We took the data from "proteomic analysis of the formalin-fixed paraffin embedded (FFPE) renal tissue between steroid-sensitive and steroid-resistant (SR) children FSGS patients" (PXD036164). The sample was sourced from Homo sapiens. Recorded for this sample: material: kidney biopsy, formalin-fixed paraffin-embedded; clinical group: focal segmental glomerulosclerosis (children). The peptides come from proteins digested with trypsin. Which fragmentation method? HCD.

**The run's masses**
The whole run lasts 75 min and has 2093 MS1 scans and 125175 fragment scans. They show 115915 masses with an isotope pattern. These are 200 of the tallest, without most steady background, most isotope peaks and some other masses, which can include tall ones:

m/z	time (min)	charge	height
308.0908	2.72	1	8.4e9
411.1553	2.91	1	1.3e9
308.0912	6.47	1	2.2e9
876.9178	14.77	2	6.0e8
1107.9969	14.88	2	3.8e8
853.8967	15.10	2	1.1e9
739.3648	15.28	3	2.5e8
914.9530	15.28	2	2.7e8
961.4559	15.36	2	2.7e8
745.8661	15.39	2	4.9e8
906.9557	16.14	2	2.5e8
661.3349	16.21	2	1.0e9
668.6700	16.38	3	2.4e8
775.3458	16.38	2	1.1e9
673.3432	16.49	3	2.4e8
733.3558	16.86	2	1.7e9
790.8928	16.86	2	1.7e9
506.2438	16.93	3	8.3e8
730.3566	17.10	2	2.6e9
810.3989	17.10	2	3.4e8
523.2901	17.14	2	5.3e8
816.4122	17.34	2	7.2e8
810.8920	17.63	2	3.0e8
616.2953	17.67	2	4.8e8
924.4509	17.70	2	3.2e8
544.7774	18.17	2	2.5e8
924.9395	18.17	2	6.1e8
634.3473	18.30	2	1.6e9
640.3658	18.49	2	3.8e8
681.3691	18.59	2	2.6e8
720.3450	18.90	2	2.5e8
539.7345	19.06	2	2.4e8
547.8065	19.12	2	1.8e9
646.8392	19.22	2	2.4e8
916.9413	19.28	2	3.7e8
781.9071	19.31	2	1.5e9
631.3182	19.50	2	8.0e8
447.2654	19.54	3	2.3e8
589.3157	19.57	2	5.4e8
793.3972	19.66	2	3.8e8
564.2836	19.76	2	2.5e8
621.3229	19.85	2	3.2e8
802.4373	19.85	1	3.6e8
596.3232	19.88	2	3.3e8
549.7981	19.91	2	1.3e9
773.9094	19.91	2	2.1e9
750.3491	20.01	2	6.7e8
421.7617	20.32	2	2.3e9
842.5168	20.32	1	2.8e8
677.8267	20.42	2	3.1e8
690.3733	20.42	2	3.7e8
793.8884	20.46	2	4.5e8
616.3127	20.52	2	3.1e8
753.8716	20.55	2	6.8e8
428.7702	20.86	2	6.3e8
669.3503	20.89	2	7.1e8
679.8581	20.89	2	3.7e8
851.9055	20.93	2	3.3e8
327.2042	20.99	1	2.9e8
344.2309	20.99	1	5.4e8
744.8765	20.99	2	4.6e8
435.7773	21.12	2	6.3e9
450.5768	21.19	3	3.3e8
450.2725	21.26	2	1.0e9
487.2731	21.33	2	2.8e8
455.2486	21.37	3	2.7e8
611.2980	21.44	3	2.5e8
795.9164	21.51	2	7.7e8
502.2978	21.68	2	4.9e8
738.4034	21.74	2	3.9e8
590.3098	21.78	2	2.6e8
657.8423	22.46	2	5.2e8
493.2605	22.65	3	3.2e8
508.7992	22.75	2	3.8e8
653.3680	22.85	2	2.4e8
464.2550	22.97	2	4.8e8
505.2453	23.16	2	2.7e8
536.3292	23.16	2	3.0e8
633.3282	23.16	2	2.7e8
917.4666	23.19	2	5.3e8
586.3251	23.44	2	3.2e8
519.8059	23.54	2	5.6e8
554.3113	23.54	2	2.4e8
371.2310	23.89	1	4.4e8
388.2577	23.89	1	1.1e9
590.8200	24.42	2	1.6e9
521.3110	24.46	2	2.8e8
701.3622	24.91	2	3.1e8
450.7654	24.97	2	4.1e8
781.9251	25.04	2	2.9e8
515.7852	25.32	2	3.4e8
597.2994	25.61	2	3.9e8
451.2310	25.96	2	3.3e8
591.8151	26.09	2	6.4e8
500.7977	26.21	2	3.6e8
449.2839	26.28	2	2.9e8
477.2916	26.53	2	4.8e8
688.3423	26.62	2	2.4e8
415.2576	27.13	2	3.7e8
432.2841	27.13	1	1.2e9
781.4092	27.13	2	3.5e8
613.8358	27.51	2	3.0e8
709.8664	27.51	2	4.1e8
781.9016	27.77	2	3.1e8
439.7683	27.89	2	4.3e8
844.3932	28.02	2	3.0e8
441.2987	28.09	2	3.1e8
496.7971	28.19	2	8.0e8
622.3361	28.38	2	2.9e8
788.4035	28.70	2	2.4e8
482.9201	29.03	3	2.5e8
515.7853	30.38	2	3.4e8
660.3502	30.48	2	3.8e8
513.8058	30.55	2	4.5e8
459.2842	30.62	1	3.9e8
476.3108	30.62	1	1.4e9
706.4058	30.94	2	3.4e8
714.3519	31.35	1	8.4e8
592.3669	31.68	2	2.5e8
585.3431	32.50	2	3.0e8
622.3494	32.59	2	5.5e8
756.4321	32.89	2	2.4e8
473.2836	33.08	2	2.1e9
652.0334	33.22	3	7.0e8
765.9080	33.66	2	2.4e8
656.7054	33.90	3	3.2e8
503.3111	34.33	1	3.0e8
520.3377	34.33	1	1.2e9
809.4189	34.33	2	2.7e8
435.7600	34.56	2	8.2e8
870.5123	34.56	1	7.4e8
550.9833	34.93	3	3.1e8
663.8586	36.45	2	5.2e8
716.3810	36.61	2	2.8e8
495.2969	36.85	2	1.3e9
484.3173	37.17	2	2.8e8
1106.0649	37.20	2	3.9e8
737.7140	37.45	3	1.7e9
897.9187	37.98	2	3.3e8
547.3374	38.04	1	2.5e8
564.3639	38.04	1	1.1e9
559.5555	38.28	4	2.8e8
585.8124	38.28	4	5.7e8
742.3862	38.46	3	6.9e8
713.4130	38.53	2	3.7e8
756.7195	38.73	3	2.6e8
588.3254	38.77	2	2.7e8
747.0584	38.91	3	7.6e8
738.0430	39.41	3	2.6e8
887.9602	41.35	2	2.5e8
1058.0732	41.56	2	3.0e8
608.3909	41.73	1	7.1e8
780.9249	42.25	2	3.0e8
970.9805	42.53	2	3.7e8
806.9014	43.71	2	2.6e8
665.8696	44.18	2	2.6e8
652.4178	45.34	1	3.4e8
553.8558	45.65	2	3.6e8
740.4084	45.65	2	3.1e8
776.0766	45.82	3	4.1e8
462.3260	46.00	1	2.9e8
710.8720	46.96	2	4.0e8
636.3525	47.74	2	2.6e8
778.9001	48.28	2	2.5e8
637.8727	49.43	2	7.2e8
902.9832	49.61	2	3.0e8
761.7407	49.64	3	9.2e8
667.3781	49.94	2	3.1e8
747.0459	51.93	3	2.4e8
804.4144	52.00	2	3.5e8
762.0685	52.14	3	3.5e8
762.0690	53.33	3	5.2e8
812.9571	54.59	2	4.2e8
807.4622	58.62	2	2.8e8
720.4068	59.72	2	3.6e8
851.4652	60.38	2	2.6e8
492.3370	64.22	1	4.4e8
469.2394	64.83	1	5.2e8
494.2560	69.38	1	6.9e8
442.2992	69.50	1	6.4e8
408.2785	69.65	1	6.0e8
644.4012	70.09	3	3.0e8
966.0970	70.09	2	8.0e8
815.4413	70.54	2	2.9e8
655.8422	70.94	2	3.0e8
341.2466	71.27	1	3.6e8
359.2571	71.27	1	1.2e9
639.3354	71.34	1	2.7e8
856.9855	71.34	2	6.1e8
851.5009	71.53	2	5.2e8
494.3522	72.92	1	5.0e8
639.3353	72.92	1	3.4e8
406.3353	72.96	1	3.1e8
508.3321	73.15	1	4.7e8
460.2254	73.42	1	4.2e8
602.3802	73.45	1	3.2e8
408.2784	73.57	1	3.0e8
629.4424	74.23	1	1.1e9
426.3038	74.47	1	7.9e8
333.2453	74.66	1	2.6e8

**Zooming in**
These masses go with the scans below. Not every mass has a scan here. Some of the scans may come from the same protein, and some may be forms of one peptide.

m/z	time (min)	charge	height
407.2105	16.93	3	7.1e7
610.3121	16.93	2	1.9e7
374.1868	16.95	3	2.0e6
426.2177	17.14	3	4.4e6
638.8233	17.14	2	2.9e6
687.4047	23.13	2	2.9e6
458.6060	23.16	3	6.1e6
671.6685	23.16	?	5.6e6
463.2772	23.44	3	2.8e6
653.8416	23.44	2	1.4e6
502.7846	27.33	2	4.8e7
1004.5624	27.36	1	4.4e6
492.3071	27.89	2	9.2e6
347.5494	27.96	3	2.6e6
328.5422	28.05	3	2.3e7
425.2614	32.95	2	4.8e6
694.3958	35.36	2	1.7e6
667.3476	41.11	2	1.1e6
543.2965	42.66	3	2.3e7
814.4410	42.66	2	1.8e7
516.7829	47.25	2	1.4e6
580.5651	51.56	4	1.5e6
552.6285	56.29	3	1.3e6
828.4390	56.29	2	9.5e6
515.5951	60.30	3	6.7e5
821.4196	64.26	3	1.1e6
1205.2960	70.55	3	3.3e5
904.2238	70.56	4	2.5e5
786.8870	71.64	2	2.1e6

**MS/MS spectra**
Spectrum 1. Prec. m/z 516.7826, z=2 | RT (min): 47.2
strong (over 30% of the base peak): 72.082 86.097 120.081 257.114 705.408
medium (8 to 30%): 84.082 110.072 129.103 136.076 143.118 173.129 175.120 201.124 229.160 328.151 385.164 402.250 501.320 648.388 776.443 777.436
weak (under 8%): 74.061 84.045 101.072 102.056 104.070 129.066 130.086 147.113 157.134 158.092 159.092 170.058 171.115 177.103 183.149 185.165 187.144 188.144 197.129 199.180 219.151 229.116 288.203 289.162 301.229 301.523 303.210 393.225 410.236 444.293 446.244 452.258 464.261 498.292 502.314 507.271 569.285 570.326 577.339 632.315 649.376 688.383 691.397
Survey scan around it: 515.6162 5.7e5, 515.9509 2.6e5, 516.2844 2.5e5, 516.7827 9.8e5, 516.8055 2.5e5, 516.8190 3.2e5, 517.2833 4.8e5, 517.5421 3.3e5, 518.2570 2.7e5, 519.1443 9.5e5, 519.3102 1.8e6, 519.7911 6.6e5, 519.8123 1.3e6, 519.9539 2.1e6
Labelled peaks:
72.082  imm V
86.097  imm L/I
120.081  imm F
705.408  y6
257.114  b2
175.120  y1
501.320  y4
776.443  y7
328.151  b3
402.250  y3
143.118  int. VA-CO
648.388  y5
84.045  imm E-H2O
102.056  imm E
101.072  int. AG-CO
229.116  a2
158.092  y1-NH3
289.162  y2
129.066  int. AG
171.115  int. VA
688.383  y6-NH3
Proposed peptide: [+27.9949]-EVAGFVLNR
Est. probability: 85%
From: Lambda-crystallin homolog (CRYL1, Q9Y2S2)

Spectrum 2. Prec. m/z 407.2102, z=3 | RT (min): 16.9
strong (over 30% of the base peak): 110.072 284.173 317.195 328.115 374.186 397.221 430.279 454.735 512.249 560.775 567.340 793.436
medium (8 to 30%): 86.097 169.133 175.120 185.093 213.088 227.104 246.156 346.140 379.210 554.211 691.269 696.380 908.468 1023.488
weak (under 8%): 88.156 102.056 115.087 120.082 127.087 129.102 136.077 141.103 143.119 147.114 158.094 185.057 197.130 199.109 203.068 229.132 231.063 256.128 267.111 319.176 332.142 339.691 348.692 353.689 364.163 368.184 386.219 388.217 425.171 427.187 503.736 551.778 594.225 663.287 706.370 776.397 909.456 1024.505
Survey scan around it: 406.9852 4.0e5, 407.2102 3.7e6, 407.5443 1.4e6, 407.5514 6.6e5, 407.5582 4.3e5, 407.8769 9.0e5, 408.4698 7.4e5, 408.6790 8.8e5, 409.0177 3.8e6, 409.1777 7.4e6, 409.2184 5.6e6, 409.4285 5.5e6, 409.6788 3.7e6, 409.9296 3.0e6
Labelled peaks:
397.221  y7(2+)
430.279  y4
793.436  y7
374.186  y10(3+)
328.115  int. PDD
317.195  y3
512.249  y9(2+)
567.340  y5
110.072  imm H
284.173  y5(2+)
560.775  y10(2+)
454.735  y8(2+)
86.097  imm L/I
175.120  y1
213.088  int. PD
185.093  int. PD-CO
696.380  y6
554.211  int. PDDPE
1023.488  y9
227.104  int. PE
169.133  a2
908.468  y8
246.156  y2
691.269  int. PDDPEH
364.163  int. PEH
199.109  int. PE-CO
102.056  imm E
388.217  y7-H2O(2+)
339.691  y6-H2O(2+)
197.130  b2
348.692  y6(2+)
503.736  y9-NH3(2+)
203.068  int. DD-CO
158.094  y1-NH3
425.171  int. PDDP
231.063  int. DD
267.111  int. EH
229.132  y2-NH3
427.187  b4
Proposed peptide: VPDDPEHLAAR
Est. probability: 99%
From: Lambda-crystallin homolog (CRYL1, Q9Y2S2)

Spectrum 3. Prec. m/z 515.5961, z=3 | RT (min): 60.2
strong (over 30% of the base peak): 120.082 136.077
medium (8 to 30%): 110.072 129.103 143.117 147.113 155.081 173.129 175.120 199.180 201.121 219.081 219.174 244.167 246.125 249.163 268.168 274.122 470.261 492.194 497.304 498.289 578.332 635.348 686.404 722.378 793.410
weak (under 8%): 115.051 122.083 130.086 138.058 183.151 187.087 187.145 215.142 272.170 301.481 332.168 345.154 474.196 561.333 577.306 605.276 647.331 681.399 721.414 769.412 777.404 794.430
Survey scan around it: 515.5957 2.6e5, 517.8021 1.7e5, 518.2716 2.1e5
Labelled peaks:
120.082  imm F
635.348  y6
722.378  y7
129.103  y1-H2O
492.194  b4
147.113  y1
793.410  y8
246.125  a2
578.332  y5
274.122  b2
605.276  b5
130.086  y1-NH3
345.154  b3
Proposed peptide: SWAM[+15.9949]LFASGGFQVK
Est. probability: 99%
From: Lambda-crystallin homolog (CRYL1, Q9Y2S2)

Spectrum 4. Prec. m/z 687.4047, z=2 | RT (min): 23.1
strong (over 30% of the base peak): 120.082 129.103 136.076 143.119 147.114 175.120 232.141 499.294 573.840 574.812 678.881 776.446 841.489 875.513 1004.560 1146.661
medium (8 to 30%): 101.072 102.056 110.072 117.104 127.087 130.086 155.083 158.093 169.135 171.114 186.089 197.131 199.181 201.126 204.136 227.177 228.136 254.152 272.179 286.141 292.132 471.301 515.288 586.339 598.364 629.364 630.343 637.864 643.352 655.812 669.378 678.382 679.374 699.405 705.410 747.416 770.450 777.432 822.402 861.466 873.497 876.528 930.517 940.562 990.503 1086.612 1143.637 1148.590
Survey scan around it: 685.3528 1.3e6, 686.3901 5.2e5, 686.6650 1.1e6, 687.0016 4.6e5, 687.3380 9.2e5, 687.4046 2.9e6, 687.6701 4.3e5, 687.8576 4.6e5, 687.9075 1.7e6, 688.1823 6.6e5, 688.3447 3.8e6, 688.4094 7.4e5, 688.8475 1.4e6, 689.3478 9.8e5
Compared with scan 1, the neutral mass is about 341.24 Da heavier. The peaks in common include that scan's y1, y6 and y7. Shifted by that mass: that scan's b2 to 598.364 (b5 here).
Labelled peaks:
573.840  y10(2+)
175.120  y1
1004.560  y9
875.513  y8
776.446  y7
1146.661  y10
678.881  precursor-NH3(2+)
499.294  b4
120.082  imm F
228.136  b2
705.410  y6
101.072  imm Q
629.364  y11-NH3(2+)
158.093  y1-NH3
637.864  y11(2+)
598.364  b5
873.497  b8
102.056  imm E
Proposed peptide: VQK[+14.0157]EVAGFVLNR
Est. probability: 90%
From: Lambda-crystallin homolog (CRYL1, Q9Y2S2)

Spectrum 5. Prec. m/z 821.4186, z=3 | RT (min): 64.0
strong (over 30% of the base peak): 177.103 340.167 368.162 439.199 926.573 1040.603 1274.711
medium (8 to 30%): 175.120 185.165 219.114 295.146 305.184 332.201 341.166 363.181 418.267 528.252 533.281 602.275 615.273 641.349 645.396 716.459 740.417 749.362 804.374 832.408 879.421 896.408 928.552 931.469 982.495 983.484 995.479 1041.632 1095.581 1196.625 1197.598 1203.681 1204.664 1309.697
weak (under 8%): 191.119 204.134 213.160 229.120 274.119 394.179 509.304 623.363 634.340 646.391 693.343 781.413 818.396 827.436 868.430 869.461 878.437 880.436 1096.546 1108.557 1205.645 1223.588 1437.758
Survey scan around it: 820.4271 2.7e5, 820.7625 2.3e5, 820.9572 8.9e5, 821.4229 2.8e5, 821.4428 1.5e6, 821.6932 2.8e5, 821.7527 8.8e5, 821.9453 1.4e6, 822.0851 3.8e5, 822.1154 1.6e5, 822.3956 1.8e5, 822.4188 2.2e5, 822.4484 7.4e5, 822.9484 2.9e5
Labelled peaks:
896.408  y8
749.362  y7
175.120  y1
533.281  y5
740.417  b7
931.469  y9-CH4SO
185.165  a2
995.479  y9
641.349  b6
363.181  y3
818.396  y15(2+)
213.160  b2
1108.557  y10
827.436  b8
1223.588  y11
Proposed peptide: LVEEGIVSPSDLDLVM[+15.9949]SEGLGMR
Est. probability: 90%
From: Lambda-crystallin homolog (CRYL1, Q9Y2S2)
Probable co-eluting peptide: AFIITINSFGTELSK/2 at m/z 820.96, with b2 219.114, y6 634.340, y7 781.413, y11 1196.625, y12 1309.697

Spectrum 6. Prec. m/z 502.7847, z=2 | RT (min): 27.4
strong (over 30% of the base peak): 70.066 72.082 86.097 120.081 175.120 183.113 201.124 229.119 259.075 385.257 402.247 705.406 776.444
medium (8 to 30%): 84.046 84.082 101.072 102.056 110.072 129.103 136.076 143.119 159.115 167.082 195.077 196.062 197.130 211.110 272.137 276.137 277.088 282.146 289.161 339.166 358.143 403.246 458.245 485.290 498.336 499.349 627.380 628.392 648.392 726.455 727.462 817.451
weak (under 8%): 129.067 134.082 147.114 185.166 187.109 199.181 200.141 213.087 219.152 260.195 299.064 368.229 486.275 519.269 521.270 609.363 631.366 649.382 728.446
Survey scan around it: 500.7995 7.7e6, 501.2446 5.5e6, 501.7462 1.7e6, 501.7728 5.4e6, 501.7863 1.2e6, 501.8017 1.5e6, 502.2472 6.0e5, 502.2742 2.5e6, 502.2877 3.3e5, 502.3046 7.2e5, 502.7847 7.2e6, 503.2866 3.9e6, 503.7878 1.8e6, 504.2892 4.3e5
Compared with scan 1, the neutral mass is about 28.00 Da lighter. Shared peaks include scan 1's y1, y2, y3, y5, y6 and y7. Moved by the same mass: scan 1's b2 to 229.119.
Labelled peaks:
201.124  a2
776.444  y7
86.097  imm L/I
72.082  imm V
705.406  y6
120.081  imm F
175.120  y1
402.247  y3
229.119  b2
282.146  b3-H2O
648.392  y5
102.056  a1
339.166  b4-H2O
211.110  b2-H2O
84.046  imm E-H2O
289.161  y2
101.072  int. AG-CO
276.137  int. AGF
272.137  y2-NH3
129.067  int. AG
Proposed peptide: EVAGFVLNR
Est. probability: 99%
From: Lambda-crystallin homolog (CRYL1, Q9Y2S2)

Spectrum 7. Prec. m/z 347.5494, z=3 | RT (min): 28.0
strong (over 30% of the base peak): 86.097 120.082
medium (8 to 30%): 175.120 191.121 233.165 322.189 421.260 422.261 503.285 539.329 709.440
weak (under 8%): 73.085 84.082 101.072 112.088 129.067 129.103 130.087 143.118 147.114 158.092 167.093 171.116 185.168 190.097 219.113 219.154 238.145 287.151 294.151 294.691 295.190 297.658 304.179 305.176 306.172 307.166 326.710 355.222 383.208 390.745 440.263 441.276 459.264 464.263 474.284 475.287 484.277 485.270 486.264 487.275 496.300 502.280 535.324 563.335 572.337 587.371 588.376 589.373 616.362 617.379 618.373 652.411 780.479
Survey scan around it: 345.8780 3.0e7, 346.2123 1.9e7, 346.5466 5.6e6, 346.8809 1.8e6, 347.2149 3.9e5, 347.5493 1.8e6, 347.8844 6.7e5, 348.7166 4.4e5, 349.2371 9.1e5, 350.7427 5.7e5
Labelled peaks:
86.097  imm L/I
120.082  imm F
709.440  y6
233.165  a2
539.329  y4
440.263  y3
355.222  y6(2+)
780.479  y7
147.114  y1
84.082  imm K-NH3
390.745  y7(2+)
464.263  int. GLVH[+57.0215]
219.113  int. FA
130.087  y1-NH3
326.710  y5(2+)
652.411  y5
101.072  int. AG-CO
129.103  y1-H2O
129.067  int. AG
Proposed peptide: LFAGLVH[+57.0215]VK
Est. probability: 75%
From: Lambda-crystallin homolog (CRYL1, Q9Y2S2), if the peptide is right

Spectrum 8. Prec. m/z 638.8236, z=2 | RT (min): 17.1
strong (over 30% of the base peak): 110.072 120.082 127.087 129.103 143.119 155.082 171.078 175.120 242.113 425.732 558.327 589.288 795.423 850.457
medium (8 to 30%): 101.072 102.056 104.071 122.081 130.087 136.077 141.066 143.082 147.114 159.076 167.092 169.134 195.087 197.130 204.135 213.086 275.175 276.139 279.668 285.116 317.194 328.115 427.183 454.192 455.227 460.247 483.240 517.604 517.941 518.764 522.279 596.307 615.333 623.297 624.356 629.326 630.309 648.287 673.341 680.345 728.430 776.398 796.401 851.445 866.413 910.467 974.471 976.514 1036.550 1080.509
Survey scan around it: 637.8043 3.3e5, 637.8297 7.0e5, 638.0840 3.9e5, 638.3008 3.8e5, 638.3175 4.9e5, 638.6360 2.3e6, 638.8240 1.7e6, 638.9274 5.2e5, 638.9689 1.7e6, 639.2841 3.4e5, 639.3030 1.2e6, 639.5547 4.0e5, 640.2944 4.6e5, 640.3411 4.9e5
Against scan 2, the neutral mass is about 57.02 Da heavier. Shared peaks include that scan's b2, b4, y1 and y3. Shifted by that mass, divided by the ion's charge: scan 2's y5 to 624.356, y7 to 850.457, y7(2+) to 425.732, y8(2+) to 483.240, y9 to 1080.509.
Labelled peaks:
589.288  y10(2+)
175.120  y1
110.072  imm H
850.457  y7
425.732  y7(2+)
483.240  y8(2+)
328.115  int. PDD
102.056  imm E
630.309  precursor-NH3(2+)
169.134  a2
1080.509  y9
624.356  y5
427.183  b4
197.130  b2
317.194  y3
Proposed peptide: VPDDPEH[+57.0215]LAAR
Est. probability: 75%
From: Lambda-crystallin homolog (CRYL1, Q9Y2S2), if the peptide is right

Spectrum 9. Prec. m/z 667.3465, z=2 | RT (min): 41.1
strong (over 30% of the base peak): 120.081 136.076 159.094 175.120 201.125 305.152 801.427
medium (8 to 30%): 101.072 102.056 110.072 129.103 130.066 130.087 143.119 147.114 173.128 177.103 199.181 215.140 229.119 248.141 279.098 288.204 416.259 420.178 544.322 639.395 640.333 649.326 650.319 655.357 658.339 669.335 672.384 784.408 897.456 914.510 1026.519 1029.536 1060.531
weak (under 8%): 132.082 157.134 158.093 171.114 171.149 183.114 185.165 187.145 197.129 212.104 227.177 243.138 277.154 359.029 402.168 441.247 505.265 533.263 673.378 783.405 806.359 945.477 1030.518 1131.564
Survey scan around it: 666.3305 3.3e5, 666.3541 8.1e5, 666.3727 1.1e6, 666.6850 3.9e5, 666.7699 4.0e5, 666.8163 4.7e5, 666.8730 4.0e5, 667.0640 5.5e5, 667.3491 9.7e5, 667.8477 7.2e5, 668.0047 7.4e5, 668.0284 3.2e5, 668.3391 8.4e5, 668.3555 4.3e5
Labelled peaks:
136.076  imm Y
801.427  y6
175.120  y1
305.152  b2
201.125  int. DI-CO
420.178  b3
672.384  y5
914.510  y7
102.056  imm E
101.072  imm Q
1029.536  y8
544.322  y4
279.098  int. YD
229.119  int. DI
288.204  y2
655.357  y5-NH3
416.259  y3
658.339  precursor-H2O(2+)
277.154  a2
505.265  a4
533.263  b4
402.168  b3-H2O
158.093  y1-NH3
Proposed peptide: [+27.9949]-LYDIEQQQIR
Est. probability: 85%
From: Lambda-crystallin homolog (CRYL1, Q9Y2S2)

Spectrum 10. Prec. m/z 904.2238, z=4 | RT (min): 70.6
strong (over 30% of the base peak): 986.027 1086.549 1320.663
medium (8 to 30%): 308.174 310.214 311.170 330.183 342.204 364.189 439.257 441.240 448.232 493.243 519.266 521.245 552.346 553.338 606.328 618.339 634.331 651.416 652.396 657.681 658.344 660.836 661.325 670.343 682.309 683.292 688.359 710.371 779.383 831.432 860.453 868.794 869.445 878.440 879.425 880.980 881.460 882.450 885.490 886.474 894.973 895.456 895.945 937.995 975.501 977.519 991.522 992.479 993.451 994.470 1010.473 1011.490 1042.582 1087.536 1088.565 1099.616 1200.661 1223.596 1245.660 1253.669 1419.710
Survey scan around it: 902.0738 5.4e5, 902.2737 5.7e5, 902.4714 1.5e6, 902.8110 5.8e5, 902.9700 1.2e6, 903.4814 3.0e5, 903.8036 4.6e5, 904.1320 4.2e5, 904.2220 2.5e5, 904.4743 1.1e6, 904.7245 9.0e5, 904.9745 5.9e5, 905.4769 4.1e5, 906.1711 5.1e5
Labelled peaks:
1320.663  y12
986.027  y18(2+)
1086.549  y10
993.451  b9-NH3
992.479  b9-H2O
880.980  y16(2+)
660.836  y12(2+)
439.257  int. PLVE
831.432  y15(2+)
1010.473  b9
521.245  int. PPYY
657.681  y18(3+)
448.232  int. HPVN
683.292  b6-NH3
868.794  y23(3+)
688.359  y6
860.453  y8
1245.660  y22-NH3(2+)
977.519  y18-NH3(2+)
342.204  int. LVE
682.309  b6-H2O
1042.582  y19(2+)
1223.596  y11
308.174  int. VAH
710.371  y13(2+)
670.343  y6-H2O
310.214  int. PLV
1419.710  y13
Proposed peptide: QC[+47.9847]IVAHPVNPPYYIPLVELVPHPETAPTTVDR
Est. probability: 35%
From: Lambda-crystallin homolog (CRYL1, Q9Y2S2), if the peptide is right

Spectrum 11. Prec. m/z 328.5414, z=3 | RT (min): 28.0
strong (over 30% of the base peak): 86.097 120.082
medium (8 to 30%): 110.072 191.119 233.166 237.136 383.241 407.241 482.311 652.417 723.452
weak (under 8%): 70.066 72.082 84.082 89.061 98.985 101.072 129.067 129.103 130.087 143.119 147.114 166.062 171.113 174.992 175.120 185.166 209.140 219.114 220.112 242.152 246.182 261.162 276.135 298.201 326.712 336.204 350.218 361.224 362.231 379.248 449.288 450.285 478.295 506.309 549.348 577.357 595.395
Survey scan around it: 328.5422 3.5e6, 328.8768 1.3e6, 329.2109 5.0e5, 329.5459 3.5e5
Labelled peaks:
86.097  imm L/I
120.082  imm F
652.417  y6
191.119  int. FA-CO
233.166  a2
383.241  y3
237.136  int. VH
482.311  y4
407.241  int. GLVH
110.072  imm H
723.452  y7
219.114  int. FA
143.119  int. GL-CO
326.712  y6(2+)
72.082  imm V
246.182  y2
147.114  y1
362.231  y7(2+)
209.140  int. VH-CO
595.395  y5
129.067  int. AG
84.082  imm K-NH3
336.204  int. VHV
130.087  y1-NH3
261.162  b2
298.201  y5(2+)
129.103  y1-H2O
242.152  int. AGL
276.135  int. FAG
101.072  int. AG-CO
350.218  int. LVH
171.113  int. GL
449.288  int. LVHV
Proposed peptide: LFAGLVHVK
Est. probability: 99%
From: Lambda-crystallin homolog (CRYL1, Q9Y2S2)

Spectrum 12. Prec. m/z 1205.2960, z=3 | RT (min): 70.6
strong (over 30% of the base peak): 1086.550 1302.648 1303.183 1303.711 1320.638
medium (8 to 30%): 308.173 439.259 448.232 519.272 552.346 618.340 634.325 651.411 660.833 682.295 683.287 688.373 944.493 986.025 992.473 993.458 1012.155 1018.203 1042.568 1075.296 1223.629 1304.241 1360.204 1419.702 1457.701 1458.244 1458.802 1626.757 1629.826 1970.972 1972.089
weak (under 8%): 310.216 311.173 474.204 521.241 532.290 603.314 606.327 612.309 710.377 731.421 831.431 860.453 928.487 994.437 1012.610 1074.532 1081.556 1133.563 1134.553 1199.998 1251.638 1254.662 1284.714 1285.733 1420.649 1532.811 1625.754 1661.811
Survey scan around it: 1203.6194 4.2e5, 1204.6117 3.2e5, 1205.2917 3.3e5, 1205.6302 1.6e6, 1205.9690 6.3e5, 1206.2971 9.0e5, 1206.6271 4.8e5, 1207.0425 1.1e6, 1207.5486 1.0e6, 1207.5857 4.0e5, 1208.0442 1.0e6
Labelled peaks:
1320.638  y12
1086.550  y10
1302.648  y12-H2O
986.025  y18(2+)
660.833  y12(2+)
993.458  b9-NH3
683.287  b6-NH3
634.325  int. PPYYI
439.259  int. PLVE
308.173  int. VAH
992.473  b9-H2O
448.232  int. HPVN
682.295  b6-H2O
1419.702  y13
1626.757  b14-NH3
1042.568  y19(2+)
651.411  int. PLVELV
688.373  y6
1625.754  b14-H2O
710.377  y13(2+)
831.431  y15(2+)
928.487  y17-H2O(2+)
474.204  b4-H2O
521.241  int. PPYY
1532.811  y14
860.453  y8
612.309  y11(2+)
311.173  int. PVN
Proposed peptide: QC[+47.9847]IVAHPVNPPYYIPLVELVPHPETAPTTVDR
Est. probability: 35%
From: Lambda-crystallin homolog (CRYL1, Q9Y2S2), if the peptide is right

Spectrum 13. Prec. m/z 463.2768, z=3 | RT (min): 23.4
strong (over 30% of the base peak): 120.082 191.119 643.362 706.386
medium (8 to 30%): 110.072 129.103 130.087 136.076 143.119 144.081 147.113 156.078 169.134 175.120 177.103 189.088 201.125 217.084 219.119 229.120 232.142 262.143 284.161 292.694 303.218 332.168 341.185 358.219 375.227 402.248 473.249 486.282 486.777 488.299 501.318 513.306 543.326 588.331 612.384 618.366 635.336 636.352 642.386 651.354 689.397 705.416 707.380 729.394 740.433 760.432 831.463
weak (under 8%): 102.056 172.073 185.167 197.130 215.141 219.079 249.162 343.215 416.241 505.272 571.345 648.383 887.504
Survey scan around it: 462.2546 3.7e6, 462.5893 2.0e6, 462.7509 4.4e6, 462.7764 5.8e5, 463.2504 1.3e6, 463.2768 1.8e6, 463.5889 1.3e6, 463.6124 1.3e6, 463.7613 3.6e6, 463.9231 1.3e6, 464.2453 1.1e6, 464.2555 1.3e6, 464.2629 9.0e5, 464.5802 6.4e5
Against scan 4, the neutral mass is about 14.01 Da heavier. The peaks in common include that scan's y1. Shifted by that mass: that scan's b4 to 513.306, b8 to 887.504.
Labelled peaks:
120.082  imm F
402.248  y3
175.120  y1
501.318  y4
740.433  b7
513.306  b4
102.056  imm E
648.383  y5
887.504  b8
Proposed peptide: VQK[+28.0313]EVAGFVLNR
Est. probability: 70%
From: Lambda-crystallin homolog (CRYL1, Q9Y2S2), if the peptide is right

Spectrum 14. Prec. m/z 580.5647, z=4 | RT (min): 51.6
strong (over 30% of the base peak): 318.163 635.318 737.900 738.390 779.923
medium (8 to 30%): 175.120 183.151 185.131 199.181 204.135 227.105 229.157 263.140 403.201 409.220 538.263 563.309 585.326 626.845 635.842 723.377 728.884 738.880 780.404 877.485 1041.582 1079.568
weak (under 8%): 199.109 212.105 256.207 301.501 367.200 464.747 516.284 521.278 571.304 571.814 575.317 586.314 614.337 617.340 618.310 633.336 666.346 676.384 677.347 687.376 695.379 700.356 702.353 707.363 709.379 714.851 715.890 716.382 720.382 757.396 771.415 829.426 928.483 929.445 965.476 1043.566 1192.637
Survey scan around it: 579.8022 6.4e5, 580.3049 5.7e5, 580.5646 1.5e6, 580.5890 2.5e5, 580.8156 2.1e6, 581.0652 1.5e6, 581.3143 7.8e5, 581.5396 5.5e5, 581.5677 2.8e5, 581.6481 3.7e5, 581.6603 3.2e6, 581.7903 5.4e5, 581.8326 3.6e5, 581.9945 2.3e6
Labelled peaks:
635.318  y5
737.900  b13(2+)
318.163  y5(2+)
409.220  y3
538.263  y4
626.845  b11-H2O(2+)
585.326  b10(2+)
728.884  b13-H2O(2+)
635.842  b11(2+)
227.105  int. PE
175.120  y1
403.201  int. TFGP
1041.582  b9
829.426  b7
199.109  int. PE-CO
928.483  b8
464.747  b8(2+)
687.376  y12-H2O(2+)
709.379  b12(2+)
Proposed peptide: YSEGIK[+14.0157]HVLQTFGPIPEFSR
Est. probability: 65%
Not ruled out: YSE[+14.0157]GIKHVLQTFGPIPEFSR [20%]
From: Lambda-crystallin homolog (CRYL1, Q9Y2S2)

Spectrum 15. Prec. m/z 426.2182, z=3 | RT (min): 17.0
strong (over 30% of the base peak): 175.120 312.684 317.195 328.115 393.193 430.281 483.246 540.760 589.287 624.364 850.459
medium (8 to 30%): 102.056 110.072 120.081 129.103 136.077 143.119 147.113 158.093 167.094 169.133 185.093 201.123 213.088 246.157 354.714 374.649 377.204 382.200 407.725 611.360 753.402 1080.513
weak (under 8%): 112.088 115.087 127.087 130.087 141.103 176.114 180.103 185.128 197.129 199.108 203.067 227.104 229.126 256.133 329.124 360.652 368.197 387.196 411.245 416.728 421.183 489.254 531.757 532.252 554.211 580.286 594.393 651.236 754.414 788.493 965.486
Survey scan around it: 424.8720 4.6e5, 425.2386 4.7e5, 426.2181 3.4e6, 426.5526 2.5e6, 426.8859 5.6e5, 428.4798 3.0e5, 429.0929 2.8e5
Against scan 2, this peptide measures about 57.02 Da heavier. Recurring here: that scan's b2, y1, y2, y3 and y4. Shifted by that mass, divided by the ion's charge: that scan's y5 to 624.364, y5(2+) to 312.684, y6 to 753.402, y6(2+) to 377.204, y7 to 850.459.
Labelled peaks:
540.760  y9(2+)
393.193  y10(3+)
589.287  y10(2+)
483.246  y8(2+)
850.459  y7
430.281  y4
312.684  y5(2+)
175.120  y1
328.115  int. PDD
317.195  y3
624.364  y5
213.088  int. PD
185.093  int. PD-CO
110.072  imm H
246.157  y2
753.402  y6
102.056  imm E
169.133  a2
377.204  y6(2+)
1080.513  y9
158.093  y1-NH3
532.252  y9-NH3(2+)
965.486  y8
197.129  b2
580.286  y10-H2O(2+)
531.757  y9-H2O(2+)
199.108  int. PE-CO
227.104  int. PE
421.183  int. PEH[+57.0215]
368.197  y6-H2O(2+)
554.211  int. PDDPE
416.728  y7-H2O(2+)
112.088  imm R-NH3
185.128  int. LA
Proposed peptide: VPDDPEH[+57.0215]LAAR
Est. probability: 90%
From: Lambda-crystallin homolog (CRYL1, Q9Y2S2)

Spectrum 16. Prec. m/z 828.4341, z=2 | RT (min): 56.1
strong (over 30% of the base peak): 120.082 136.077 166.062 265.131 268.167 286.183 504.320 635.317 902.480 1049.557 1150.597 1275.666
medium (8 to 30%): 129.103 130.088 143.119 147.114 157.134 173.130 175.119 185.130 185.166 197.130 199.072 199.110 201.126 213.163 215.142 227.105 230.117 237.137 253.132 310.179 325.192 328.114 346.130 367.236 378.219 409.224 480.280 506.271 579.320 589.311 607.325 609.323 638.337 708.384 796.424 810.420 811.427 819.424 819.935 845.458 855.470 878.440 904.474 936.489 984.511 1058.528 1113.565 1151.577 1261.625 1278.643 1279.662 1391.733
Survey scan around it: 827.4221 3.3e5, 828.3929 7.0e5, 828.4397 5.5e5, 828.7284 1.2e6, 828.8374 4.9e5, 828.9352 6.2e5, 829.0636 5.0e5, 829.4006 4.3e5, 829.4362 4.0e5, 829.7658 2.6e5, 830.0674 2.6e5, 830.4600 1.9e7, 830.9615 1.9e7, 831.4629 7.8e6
Labelled peaks:
265.131  b2
268.167  int. GPI
120.082  imm F
166.062  b1
1049.557  y9
902.480  y8
1150.597  y10
635.317  y5
175.119  y1
845.458  y7
1278.643  y11
1391.733  y12
237.137  a2
378.219  b3
506.271  b4
589.311  b5-H2O
819.935  precursor-NH3(2+)
811.427  b7
1261.625  y11-NH3
409.224  y3
819.424  precursor-H2O(2+)
607.325  b5
Proposed peptide: [+27.9949]-HVLQTFGPIPEFSR
Est. probability: 85%
From: Lambda-crystallin homolog (CRYL1, Q9Y2S2)

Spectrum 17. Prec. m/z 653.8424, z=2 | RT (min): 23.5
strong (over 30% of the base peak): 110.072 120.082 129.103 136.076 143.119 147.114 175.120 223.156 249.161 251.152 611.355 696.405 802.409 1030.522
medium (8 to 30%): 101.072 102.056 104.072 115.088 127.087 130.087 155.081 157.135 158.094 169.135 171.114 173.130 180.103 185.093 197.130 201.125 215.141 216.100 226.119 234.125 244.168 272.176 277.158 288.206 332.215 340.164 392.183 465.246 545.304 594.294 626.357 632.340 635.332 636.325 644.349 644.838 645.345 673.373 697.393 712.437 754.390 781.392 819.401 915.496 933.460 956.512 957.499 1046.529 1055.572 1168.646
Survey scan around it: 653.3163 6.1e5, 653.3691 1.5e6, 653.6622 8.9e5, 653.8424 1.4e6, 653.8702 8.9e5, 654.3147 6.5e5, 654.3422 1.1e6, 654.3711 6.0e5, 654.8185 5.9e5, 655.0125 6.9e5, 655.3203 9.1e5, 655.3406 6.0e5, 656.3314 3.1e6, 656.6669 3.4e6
Labelled peaks:
136.076  imm Y
175.120  y1
249.161  a2
1030.522  y8
802.409  y6
392.183  b3
101.072  imm Q
915.496  y7
673.373  y5
102.056  imm E
645.345  precursor-H2O(2+) iso1
644.838  precursor-H2O(2+)
288.206  y2
277.158  b2
545.304  y4
158.094  y1-NH3
Proposed peptide: LYDIEQQQ[+0.9840]IR
Est. probability: 60%
Not ruled out: LYDIEQQ[+0.9840]QIR [35%]
From: Lambda-crystallin homolog (CRYL1, Q9Y2S2)

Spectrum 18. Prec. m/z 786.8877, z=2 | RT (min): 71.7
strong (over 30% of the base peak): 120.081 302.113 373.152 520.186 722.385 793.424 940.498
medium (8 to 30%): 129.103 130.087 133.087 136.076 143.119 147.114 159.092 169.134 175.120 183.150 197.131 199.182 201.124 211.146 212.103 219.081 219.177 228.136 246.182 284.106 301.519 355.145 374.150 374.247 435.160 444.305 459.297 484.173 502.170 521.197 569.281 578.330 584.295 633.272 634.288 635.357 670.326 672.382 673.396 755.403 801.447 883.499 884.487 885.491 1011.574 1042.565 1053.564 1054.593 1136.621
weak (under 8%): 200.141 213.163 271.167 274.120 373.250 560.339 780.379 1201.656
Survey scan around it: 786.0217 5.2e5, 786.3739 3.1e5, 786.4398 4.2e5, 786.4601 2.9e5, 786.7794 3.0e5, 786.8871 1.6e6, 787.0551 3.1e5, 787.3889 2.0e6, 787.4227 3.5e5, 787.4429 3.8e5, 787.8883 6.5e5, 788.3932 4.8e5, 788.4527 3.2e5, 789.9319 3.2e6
Relative to scan 3, the neutral mass is about 27.99 Da heavier. Shared peaks include that scan's y1, y5, y6, y7 and y8. Shifted by that mass: scan 3's b2 to 302.113, b3 to 373.152, b4 to 520.186, b5 to 633.272.
Labelled peaks:
373.152  b3
520.186  b4
940.498  y9
793.424  y8
120.081  imm F
722.385  y7
302.113  b2
147.114  y1
1053.564  y10
635.357  y6
130.087  y1-NH3
502.170  b4-H2O
633.272  b5
129.103  y1-H2O
246.182  y2
284.106  b2-H2O
159.092  imm W
219.081  int. AM[+15.9949]
578.330  y5
228.136  int. QV
355.145  b3-H2O
374.247  y3
1136.621  y11-CH4SO
274.120  a2
200.141  int. QV-CO
Proposed peptide: [+27.9949]-SWAM[+15.9949]LFASGGFQVK
Est. probability: 90%
From: Lambda-crystallin homolog (CRYL1, Q9Y2S2)

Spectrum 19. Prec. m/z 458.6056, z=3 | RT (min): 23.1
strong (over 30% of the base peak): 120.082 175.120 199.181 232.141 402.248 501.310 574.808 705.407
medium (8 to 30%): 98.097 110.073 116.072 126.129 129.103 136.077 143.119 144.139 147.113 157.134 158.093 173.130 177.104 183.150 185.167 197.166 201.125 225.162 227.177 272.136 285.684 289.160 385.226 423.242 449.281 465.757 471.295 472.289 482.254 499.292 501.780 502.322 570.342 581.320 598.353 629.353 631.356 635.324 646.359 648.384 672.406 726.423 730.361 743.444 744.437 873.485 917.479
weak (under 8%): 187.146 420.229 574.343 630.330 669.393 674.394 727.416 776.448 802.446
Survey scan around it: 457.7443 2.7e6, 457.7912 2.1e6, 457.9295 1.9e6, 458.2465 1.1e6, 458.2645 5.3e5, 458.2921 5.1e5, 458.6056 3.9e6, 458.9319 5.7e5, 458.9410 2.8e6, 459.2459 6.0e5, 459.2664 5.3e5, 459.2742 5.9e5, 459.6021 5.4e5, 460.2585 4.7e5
Same neutral mass as scan 4, in a different charge state and at about the same time. Shared peaks include scan 4's b4, b5, b8, y1, y6 and y7.
Labelled peaks:
120.082  imm F
402.248  y3
501.310  y4
175.120  y1
705.407  y6
499.292  b4
598.353  b5
726.423  b7
289.160  y2
873.485  b8
631.356  y5-NH3
629.353  y11-NH3(2+)
471.295  a4
581.320  b5-NH3
648.384  y5
482.254  b4-NH3
158.093  y1-NH3
272.136  y2-NH3
385.226  y3-NH3
776.448  y7
669.393  b6
Proposed peptide: VQK[+14.0157]EVAGFVLNR
Est. probability: 65%
Not ruled out: VQKE[+14.0157]VAGFVLNR [25%]
From: Lambda-crystallin homolog (CRYL1, Q9Y2S2)

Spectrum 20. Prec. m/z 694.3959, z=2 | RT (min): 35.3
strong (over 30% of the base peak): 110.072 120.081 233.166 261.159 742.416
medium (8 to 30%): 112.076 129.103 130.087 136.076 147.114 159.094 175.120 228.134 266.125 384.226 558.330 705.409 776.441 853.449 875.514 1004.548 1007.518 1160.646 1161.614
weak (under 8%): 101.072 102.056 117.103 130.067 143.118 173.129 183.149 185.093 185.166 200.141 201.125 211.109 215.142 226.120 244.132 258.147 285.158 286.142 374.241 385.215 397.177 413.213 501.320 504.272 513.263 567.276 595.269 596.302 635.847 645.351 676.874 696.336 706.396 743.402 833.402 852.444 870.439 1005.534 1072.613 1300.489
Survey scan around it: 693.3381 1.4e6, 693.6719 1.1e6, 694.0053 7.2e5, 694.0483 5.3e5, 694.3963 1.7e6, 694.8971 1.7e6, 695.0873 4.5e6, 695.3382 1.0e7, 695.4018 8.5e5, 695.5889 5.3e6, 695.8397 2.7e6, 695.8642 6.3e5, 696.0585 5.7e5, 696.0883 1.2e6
Against scan 1, this peptide measures about 355.23 Da heavier. The peaks in common include scan 1's y1, y4, y6 and y7.
Labelled peaks:
120.081  imm F
776.441  y7
1160.646  y10
705.409  y6
228.134  b2
1004.548  y9
175.120  y1
875.514  y8
384.226  b3
101.072  imm Q
211.109  b2-NH3
635.847  y11-H2O(2+)
513.263  b4
102.056  imm E
385.215  y3-NH3
200.141  a2
870.439  b8-NH3
501.320  y4
Proposed peptide: VQK[+27.9949]EVAGFVLNR
Est. probability: 90%
From: Lambda-crystallin homolog (CRYL1, Q9Y2S2)

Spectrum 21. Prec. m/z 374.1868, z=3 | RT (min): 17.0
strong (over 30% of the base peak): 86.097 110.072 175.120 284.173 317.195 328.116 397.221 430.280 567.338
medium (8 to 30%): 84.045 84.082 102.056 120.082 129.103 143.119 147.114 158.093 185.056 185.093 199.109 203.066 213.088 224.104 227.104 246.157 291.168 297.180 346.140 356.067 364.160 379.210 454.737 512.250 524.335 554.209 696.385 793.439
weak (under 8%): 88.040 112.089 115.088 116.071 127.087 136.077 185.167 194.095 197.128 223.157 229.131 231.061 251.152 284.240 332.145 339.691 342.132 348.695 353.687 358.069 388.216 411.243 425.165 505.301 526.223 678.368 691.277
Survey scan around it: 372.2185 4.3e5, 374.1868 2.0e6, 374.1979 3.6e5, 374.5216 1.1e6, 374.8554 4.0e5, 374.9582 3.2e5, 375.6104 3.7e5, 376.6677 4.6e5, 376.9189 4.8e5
Relative to scan 2, the neutral mass is about 99.07 Da lighter. The peaks in common include scan 2's y5, y5(2+), y6, y6(2+), y7, y7(2+), y8(2+) and y9(2+). Shifted by that mass: that scan's b4 to 328.116 (b3 here).
Labelled peaks:
110.072  imm H
397.221  y7(2+)
430.280  y4
86.097  imm L/I
317.195  y3
567.338  y5
284.173  y5(2+)
175.120  y1
328.116  b3
227.104  int. PE
185.093  a2
696.385  y6
512.250  y9(2+)
346.140  b6(2+)
554.209  b5
793.439  y7
199.109  int. PE-CO
213.088  b2
102.056  imm E
454.737  y8(2+)
364.160  int. PEH
246.157  y2
84.045  imm E-H2O
158.093  y1-NH3
203.066  int. DD-CO
251.152  int. HL
229.131  y2-NH3
691.277  b6
348.695  y6(2+)
231.061  int. DD
342.132  int. DPE
339.691  y6-H2O(2+)
88.040  imm D
388.216  y7-H2O(2+)
112.089  imm R-NH3
678.368  y6-H2O
223.157  int. HL-CO
425.165  b4
Proposed peptide: PDDPEHLAAR
Est. probability: 99%
From: Lambda-crystallin homolog (CRYL1, Q9Y2S2)

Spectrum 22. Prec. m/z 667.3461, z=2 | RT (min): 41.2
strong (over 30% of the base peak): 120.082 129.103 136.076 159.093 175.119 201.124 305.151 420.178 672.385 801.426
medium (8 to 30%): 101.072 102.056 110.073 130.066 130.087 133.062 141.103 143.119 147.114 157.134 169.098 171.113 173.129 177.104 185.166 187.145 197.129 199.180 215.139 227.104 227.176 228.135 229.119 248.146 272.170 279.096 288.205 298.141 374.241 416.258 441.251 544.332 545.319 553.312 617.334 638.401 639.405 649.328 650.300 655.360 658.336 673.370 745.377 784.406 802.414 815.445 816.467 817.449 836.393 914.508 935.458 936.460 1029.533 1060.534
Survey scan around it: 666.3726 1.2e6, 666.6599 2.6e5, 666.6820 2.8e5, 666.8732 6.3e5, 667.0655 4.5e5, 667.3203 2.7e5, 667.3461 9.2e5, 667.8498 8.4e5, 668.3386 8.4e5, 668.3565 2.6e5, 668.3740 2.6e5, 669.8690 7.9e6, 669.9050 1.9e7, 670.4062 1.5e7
The same precursor as scan 9 and at about the same time. Recurring here: that scan's b3, y1, y2, y3, y5, y6, y7 and y8.
Labelled peaks:
136.076  imm Y
801.426  y6
175.119  y1
305.151  b2
420.178  b3
672.385  y5
101.072  imm Q
102.056  imm E
914.508  y7
1029.533  y8
288.205  y2
655.360  y5-NH3
784.406  y6-NH3
658.336  precursor-H2O(2+)
416.258  y3
Proposed peptide: [+27.9949]-LYDIEQQQIR
Est. probability: 80%
From: Lambda-crystallin homolog (CRYL1, Q9Y2S2), if the peptide is right

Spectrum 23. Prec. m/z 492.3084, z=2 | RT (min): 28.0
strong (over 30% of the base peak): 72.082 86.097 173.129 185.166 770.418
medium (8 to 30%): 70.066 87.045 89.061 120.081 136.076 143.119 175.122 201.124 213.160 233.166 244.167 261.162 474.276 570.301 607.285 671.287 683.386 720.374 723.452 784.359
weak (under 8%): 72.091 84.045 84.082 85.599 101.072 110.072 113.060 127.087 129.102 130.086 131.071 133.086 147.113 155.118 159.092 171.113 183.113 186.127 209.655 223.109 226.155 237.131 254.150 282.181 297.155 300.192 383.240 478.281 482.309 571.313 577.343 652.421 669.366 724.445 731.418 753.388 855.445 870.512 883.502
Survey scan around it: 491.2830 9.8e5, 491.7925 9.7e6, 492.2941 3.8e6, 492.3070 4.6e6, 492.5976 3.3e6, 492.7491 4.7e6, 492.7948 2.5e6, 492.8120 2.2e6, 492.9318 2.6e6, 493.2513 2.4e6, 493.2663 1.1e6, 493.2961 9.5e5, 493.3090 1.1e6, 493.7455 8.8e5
Same neutral mass as scan 11, in a different charge state and at about the same time. Shared peaks include that scan's b2, y1, y3, y4, y6 and y7.
Labelled peaks:
86.097  imm L/I
72.082  imm V
120.081  imm F
233.166  a2
723.452  y7
261.162  b2
110.072  imm H
129.102  y1-H2O
652.421  y6
84.082  imm K-NH3
147.113  y1
383.240  y3
130.086  y1-NH3
870.512  y8
482.309  y4
Proposed peptide: LFAGLVHVK
Est. probability: 98%
From: Lambda-crystallin homolog (CRYL1, Q9Y2S2)

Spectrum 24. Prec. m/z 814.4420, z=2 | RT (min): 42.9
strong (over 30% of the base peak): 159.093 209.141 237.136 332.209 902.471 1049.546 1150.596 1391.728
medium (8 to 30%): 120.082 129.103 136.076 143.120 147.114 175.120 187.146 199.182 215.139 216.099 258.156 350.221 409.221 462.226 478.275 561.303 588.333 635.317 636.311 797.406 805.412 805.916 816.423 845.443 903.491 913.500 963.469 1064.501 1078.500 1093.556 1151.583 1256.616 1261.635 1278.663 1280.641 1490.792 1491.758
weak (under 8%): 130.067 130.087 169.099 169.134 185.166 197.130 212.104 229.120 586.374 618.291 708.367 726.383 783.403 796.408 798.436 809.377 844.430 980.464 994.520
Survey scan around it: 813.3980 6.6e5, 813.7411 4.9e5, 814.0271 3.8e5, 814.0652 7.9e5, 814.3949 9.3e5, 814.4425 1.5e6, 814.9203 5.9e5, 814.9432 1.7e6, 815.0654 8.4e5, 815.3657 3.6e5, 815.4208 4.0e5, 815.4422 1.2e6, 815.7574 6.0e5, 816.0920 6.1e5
Compared with scan 16, the neutral mass is about 27.98 Da lighter. Recurring here: scan 16's y3, y5, y7, y8, y9, y10, y11 and y12. Shifted by that mass: that scan's b4 to 478.275.
Labelled peaks:
209.141  a2
237.136  b2
1391.728  y12
332.209  b3-H2O
902.471  y8
1150.596  y10
1049.546  y9
635.317  y5
175.120  y1
1278.663  y11
120.082  imm F
845.443  y7
350.221  b3
478.275  b4
805.916  precursor-NH3(2+)
805.412  precursor-H2O(2+)
1490.792  y13
409.221  y3
1261.635  y11-NH3
783.403  b7
618.291  y5-NH3
726.383  b6
Proposed peptide: HVLQTFGPIPEFSR
Est. probability: 99%
From: Lambda-crystallin homolog (CRYL1, Q9Y2S2)

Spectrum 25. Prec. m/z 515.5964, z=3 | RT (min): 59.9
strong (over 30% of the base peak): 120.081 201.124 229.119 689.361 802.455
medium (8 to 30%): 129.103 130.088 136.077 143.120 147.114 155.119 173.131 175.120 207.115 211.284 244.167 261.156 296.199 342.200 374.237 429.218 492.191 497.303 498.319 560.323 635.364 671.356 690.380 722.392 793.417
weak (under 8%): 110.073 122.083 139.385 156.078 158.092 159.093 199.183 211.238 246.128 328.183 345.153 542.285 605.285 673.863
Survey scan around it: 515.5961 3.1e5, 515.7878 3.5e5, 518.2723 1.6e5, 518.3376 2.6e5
Same precursor as scan 3 and at about the same time. The peaks in common include scan 3's b3, b4, b5, y1, y7 and y8.
Labelled peaks:
120.081  imm F
129.103  y1-H2O
261.156  y4(2+)
374.237  y3
147.114  y1
722.392  y7
130.088  y1-NH3
635.364  y6
492.191  b4
793.417  y8
345.153  b3
246.128  a2
605.285  b5
159.093  imm W
Proposed peptide: SWAM[+15.9949]LFASGGFQVK
Est. probability: 99%
From: Lambda-crystallin homolog (CRYL1, Q9Y2S2)

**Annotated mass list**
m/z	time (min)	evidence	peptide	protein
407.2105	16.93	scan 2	VPDDPEHLAAR	CRYL1
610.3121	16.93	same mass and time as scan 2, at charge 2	VPDDPEHLAAR	CRYL1
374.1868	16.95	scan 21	PDDPEHLAAR	CRYL1
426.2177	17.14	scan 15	VPDDPEH[+57.0215]LAAR	CRYL1
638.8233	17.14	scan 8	VPDDPEH[+57.0215]LAAR (uncertain)	CRYL1, if the peptide is right
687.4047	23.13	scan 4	VQK[+14.0157]EVAGFVLNR	CRYL1
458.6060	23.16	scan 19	VQK[+14.0157]EVAGFVLNR (site uncertain)	CRYL1
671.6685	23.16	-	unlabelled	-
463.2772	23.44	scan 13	VQK[+28.0313]EVAGFVLNR (uncertain)	CRYL1, if the peptide is right
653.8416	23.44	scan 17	LYDIEQQQ[+0.9840]IR (site uncertain)	CRYL1
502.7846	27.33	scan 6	EVAGFVLNR	CRYL1
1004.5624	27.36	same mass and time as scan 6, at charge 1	EVAGFVLNR	CRYL1
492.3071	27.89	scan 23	LFAGLVHVK	CRYL1
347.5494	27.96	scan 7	LFAGLVH[+57.0215]VK (uncertain)	CRYL1, if the peptide is right
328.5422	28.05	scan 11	LFAGLVHVK	CRYL1
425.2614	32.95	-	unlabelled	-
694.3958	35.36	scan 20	VQK[+27.9949]EVAGFVLNR	CRYL1
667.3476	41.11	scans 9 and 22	[+27.9949]-LYDIEQQQIR	CRYL1
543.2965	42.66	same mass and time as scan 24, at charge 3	HVLQTFGPIPEFSR	CRYL1
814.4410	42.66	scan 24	HVLQTFGPIPEFSR	CRYL1
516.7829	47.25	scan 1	[+27.9949]-EVAGFVLNR	CRYL1
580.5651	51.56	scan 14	YSEGIK[+14.0157]HVLQTFGPIPEFSR (site uncertain)	CRYL1
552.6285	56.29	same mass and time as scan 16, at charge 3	[+27.9949]-HVLQTFGPIPEFSR	CRYL1
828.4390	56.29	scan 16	[+27.9949]-HVLQTFGPIPEFSR	CRYL1
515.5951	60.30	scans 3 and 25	SWAM[+15.9949]LFASGGFQVK	CRYL1
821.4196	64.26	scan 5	LVEEGIVSPSDLDLVM[+15.9949]SEGLGMR	CRYL1
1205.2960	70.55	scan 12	QC[+47.9847]IVAHPVNPPYYIPLVELVPHPETAPTTVDR (only a guess)	CRYL1, if the peptide is right
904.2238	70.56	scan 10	QC[+47.9847]IVAHPVNPPYYIPLVELVPHPETAPTTVDR (only a guess)	CRYL1, if the peptide is right
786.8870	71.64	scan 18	[+27.9949]-SWAM[+15.9949]LFASGGFQVK	CRYL1

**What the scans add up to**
- Scans 1, 2, 3, 4, 5, 6, 9, 11, 14, 15, 16, 17, 18, 19, 20, 21, 23, 24 and 25: 10 peptides of Lambda-crystallin homolog (CRYL1, Q9Y2S2). These scans cover residues 20-43, 131-139, 186-197, 209-231, 255-274 and 288-298 of its 319 residues. Scans 7, 8, 10, 12, 13 and 22 may belong here too.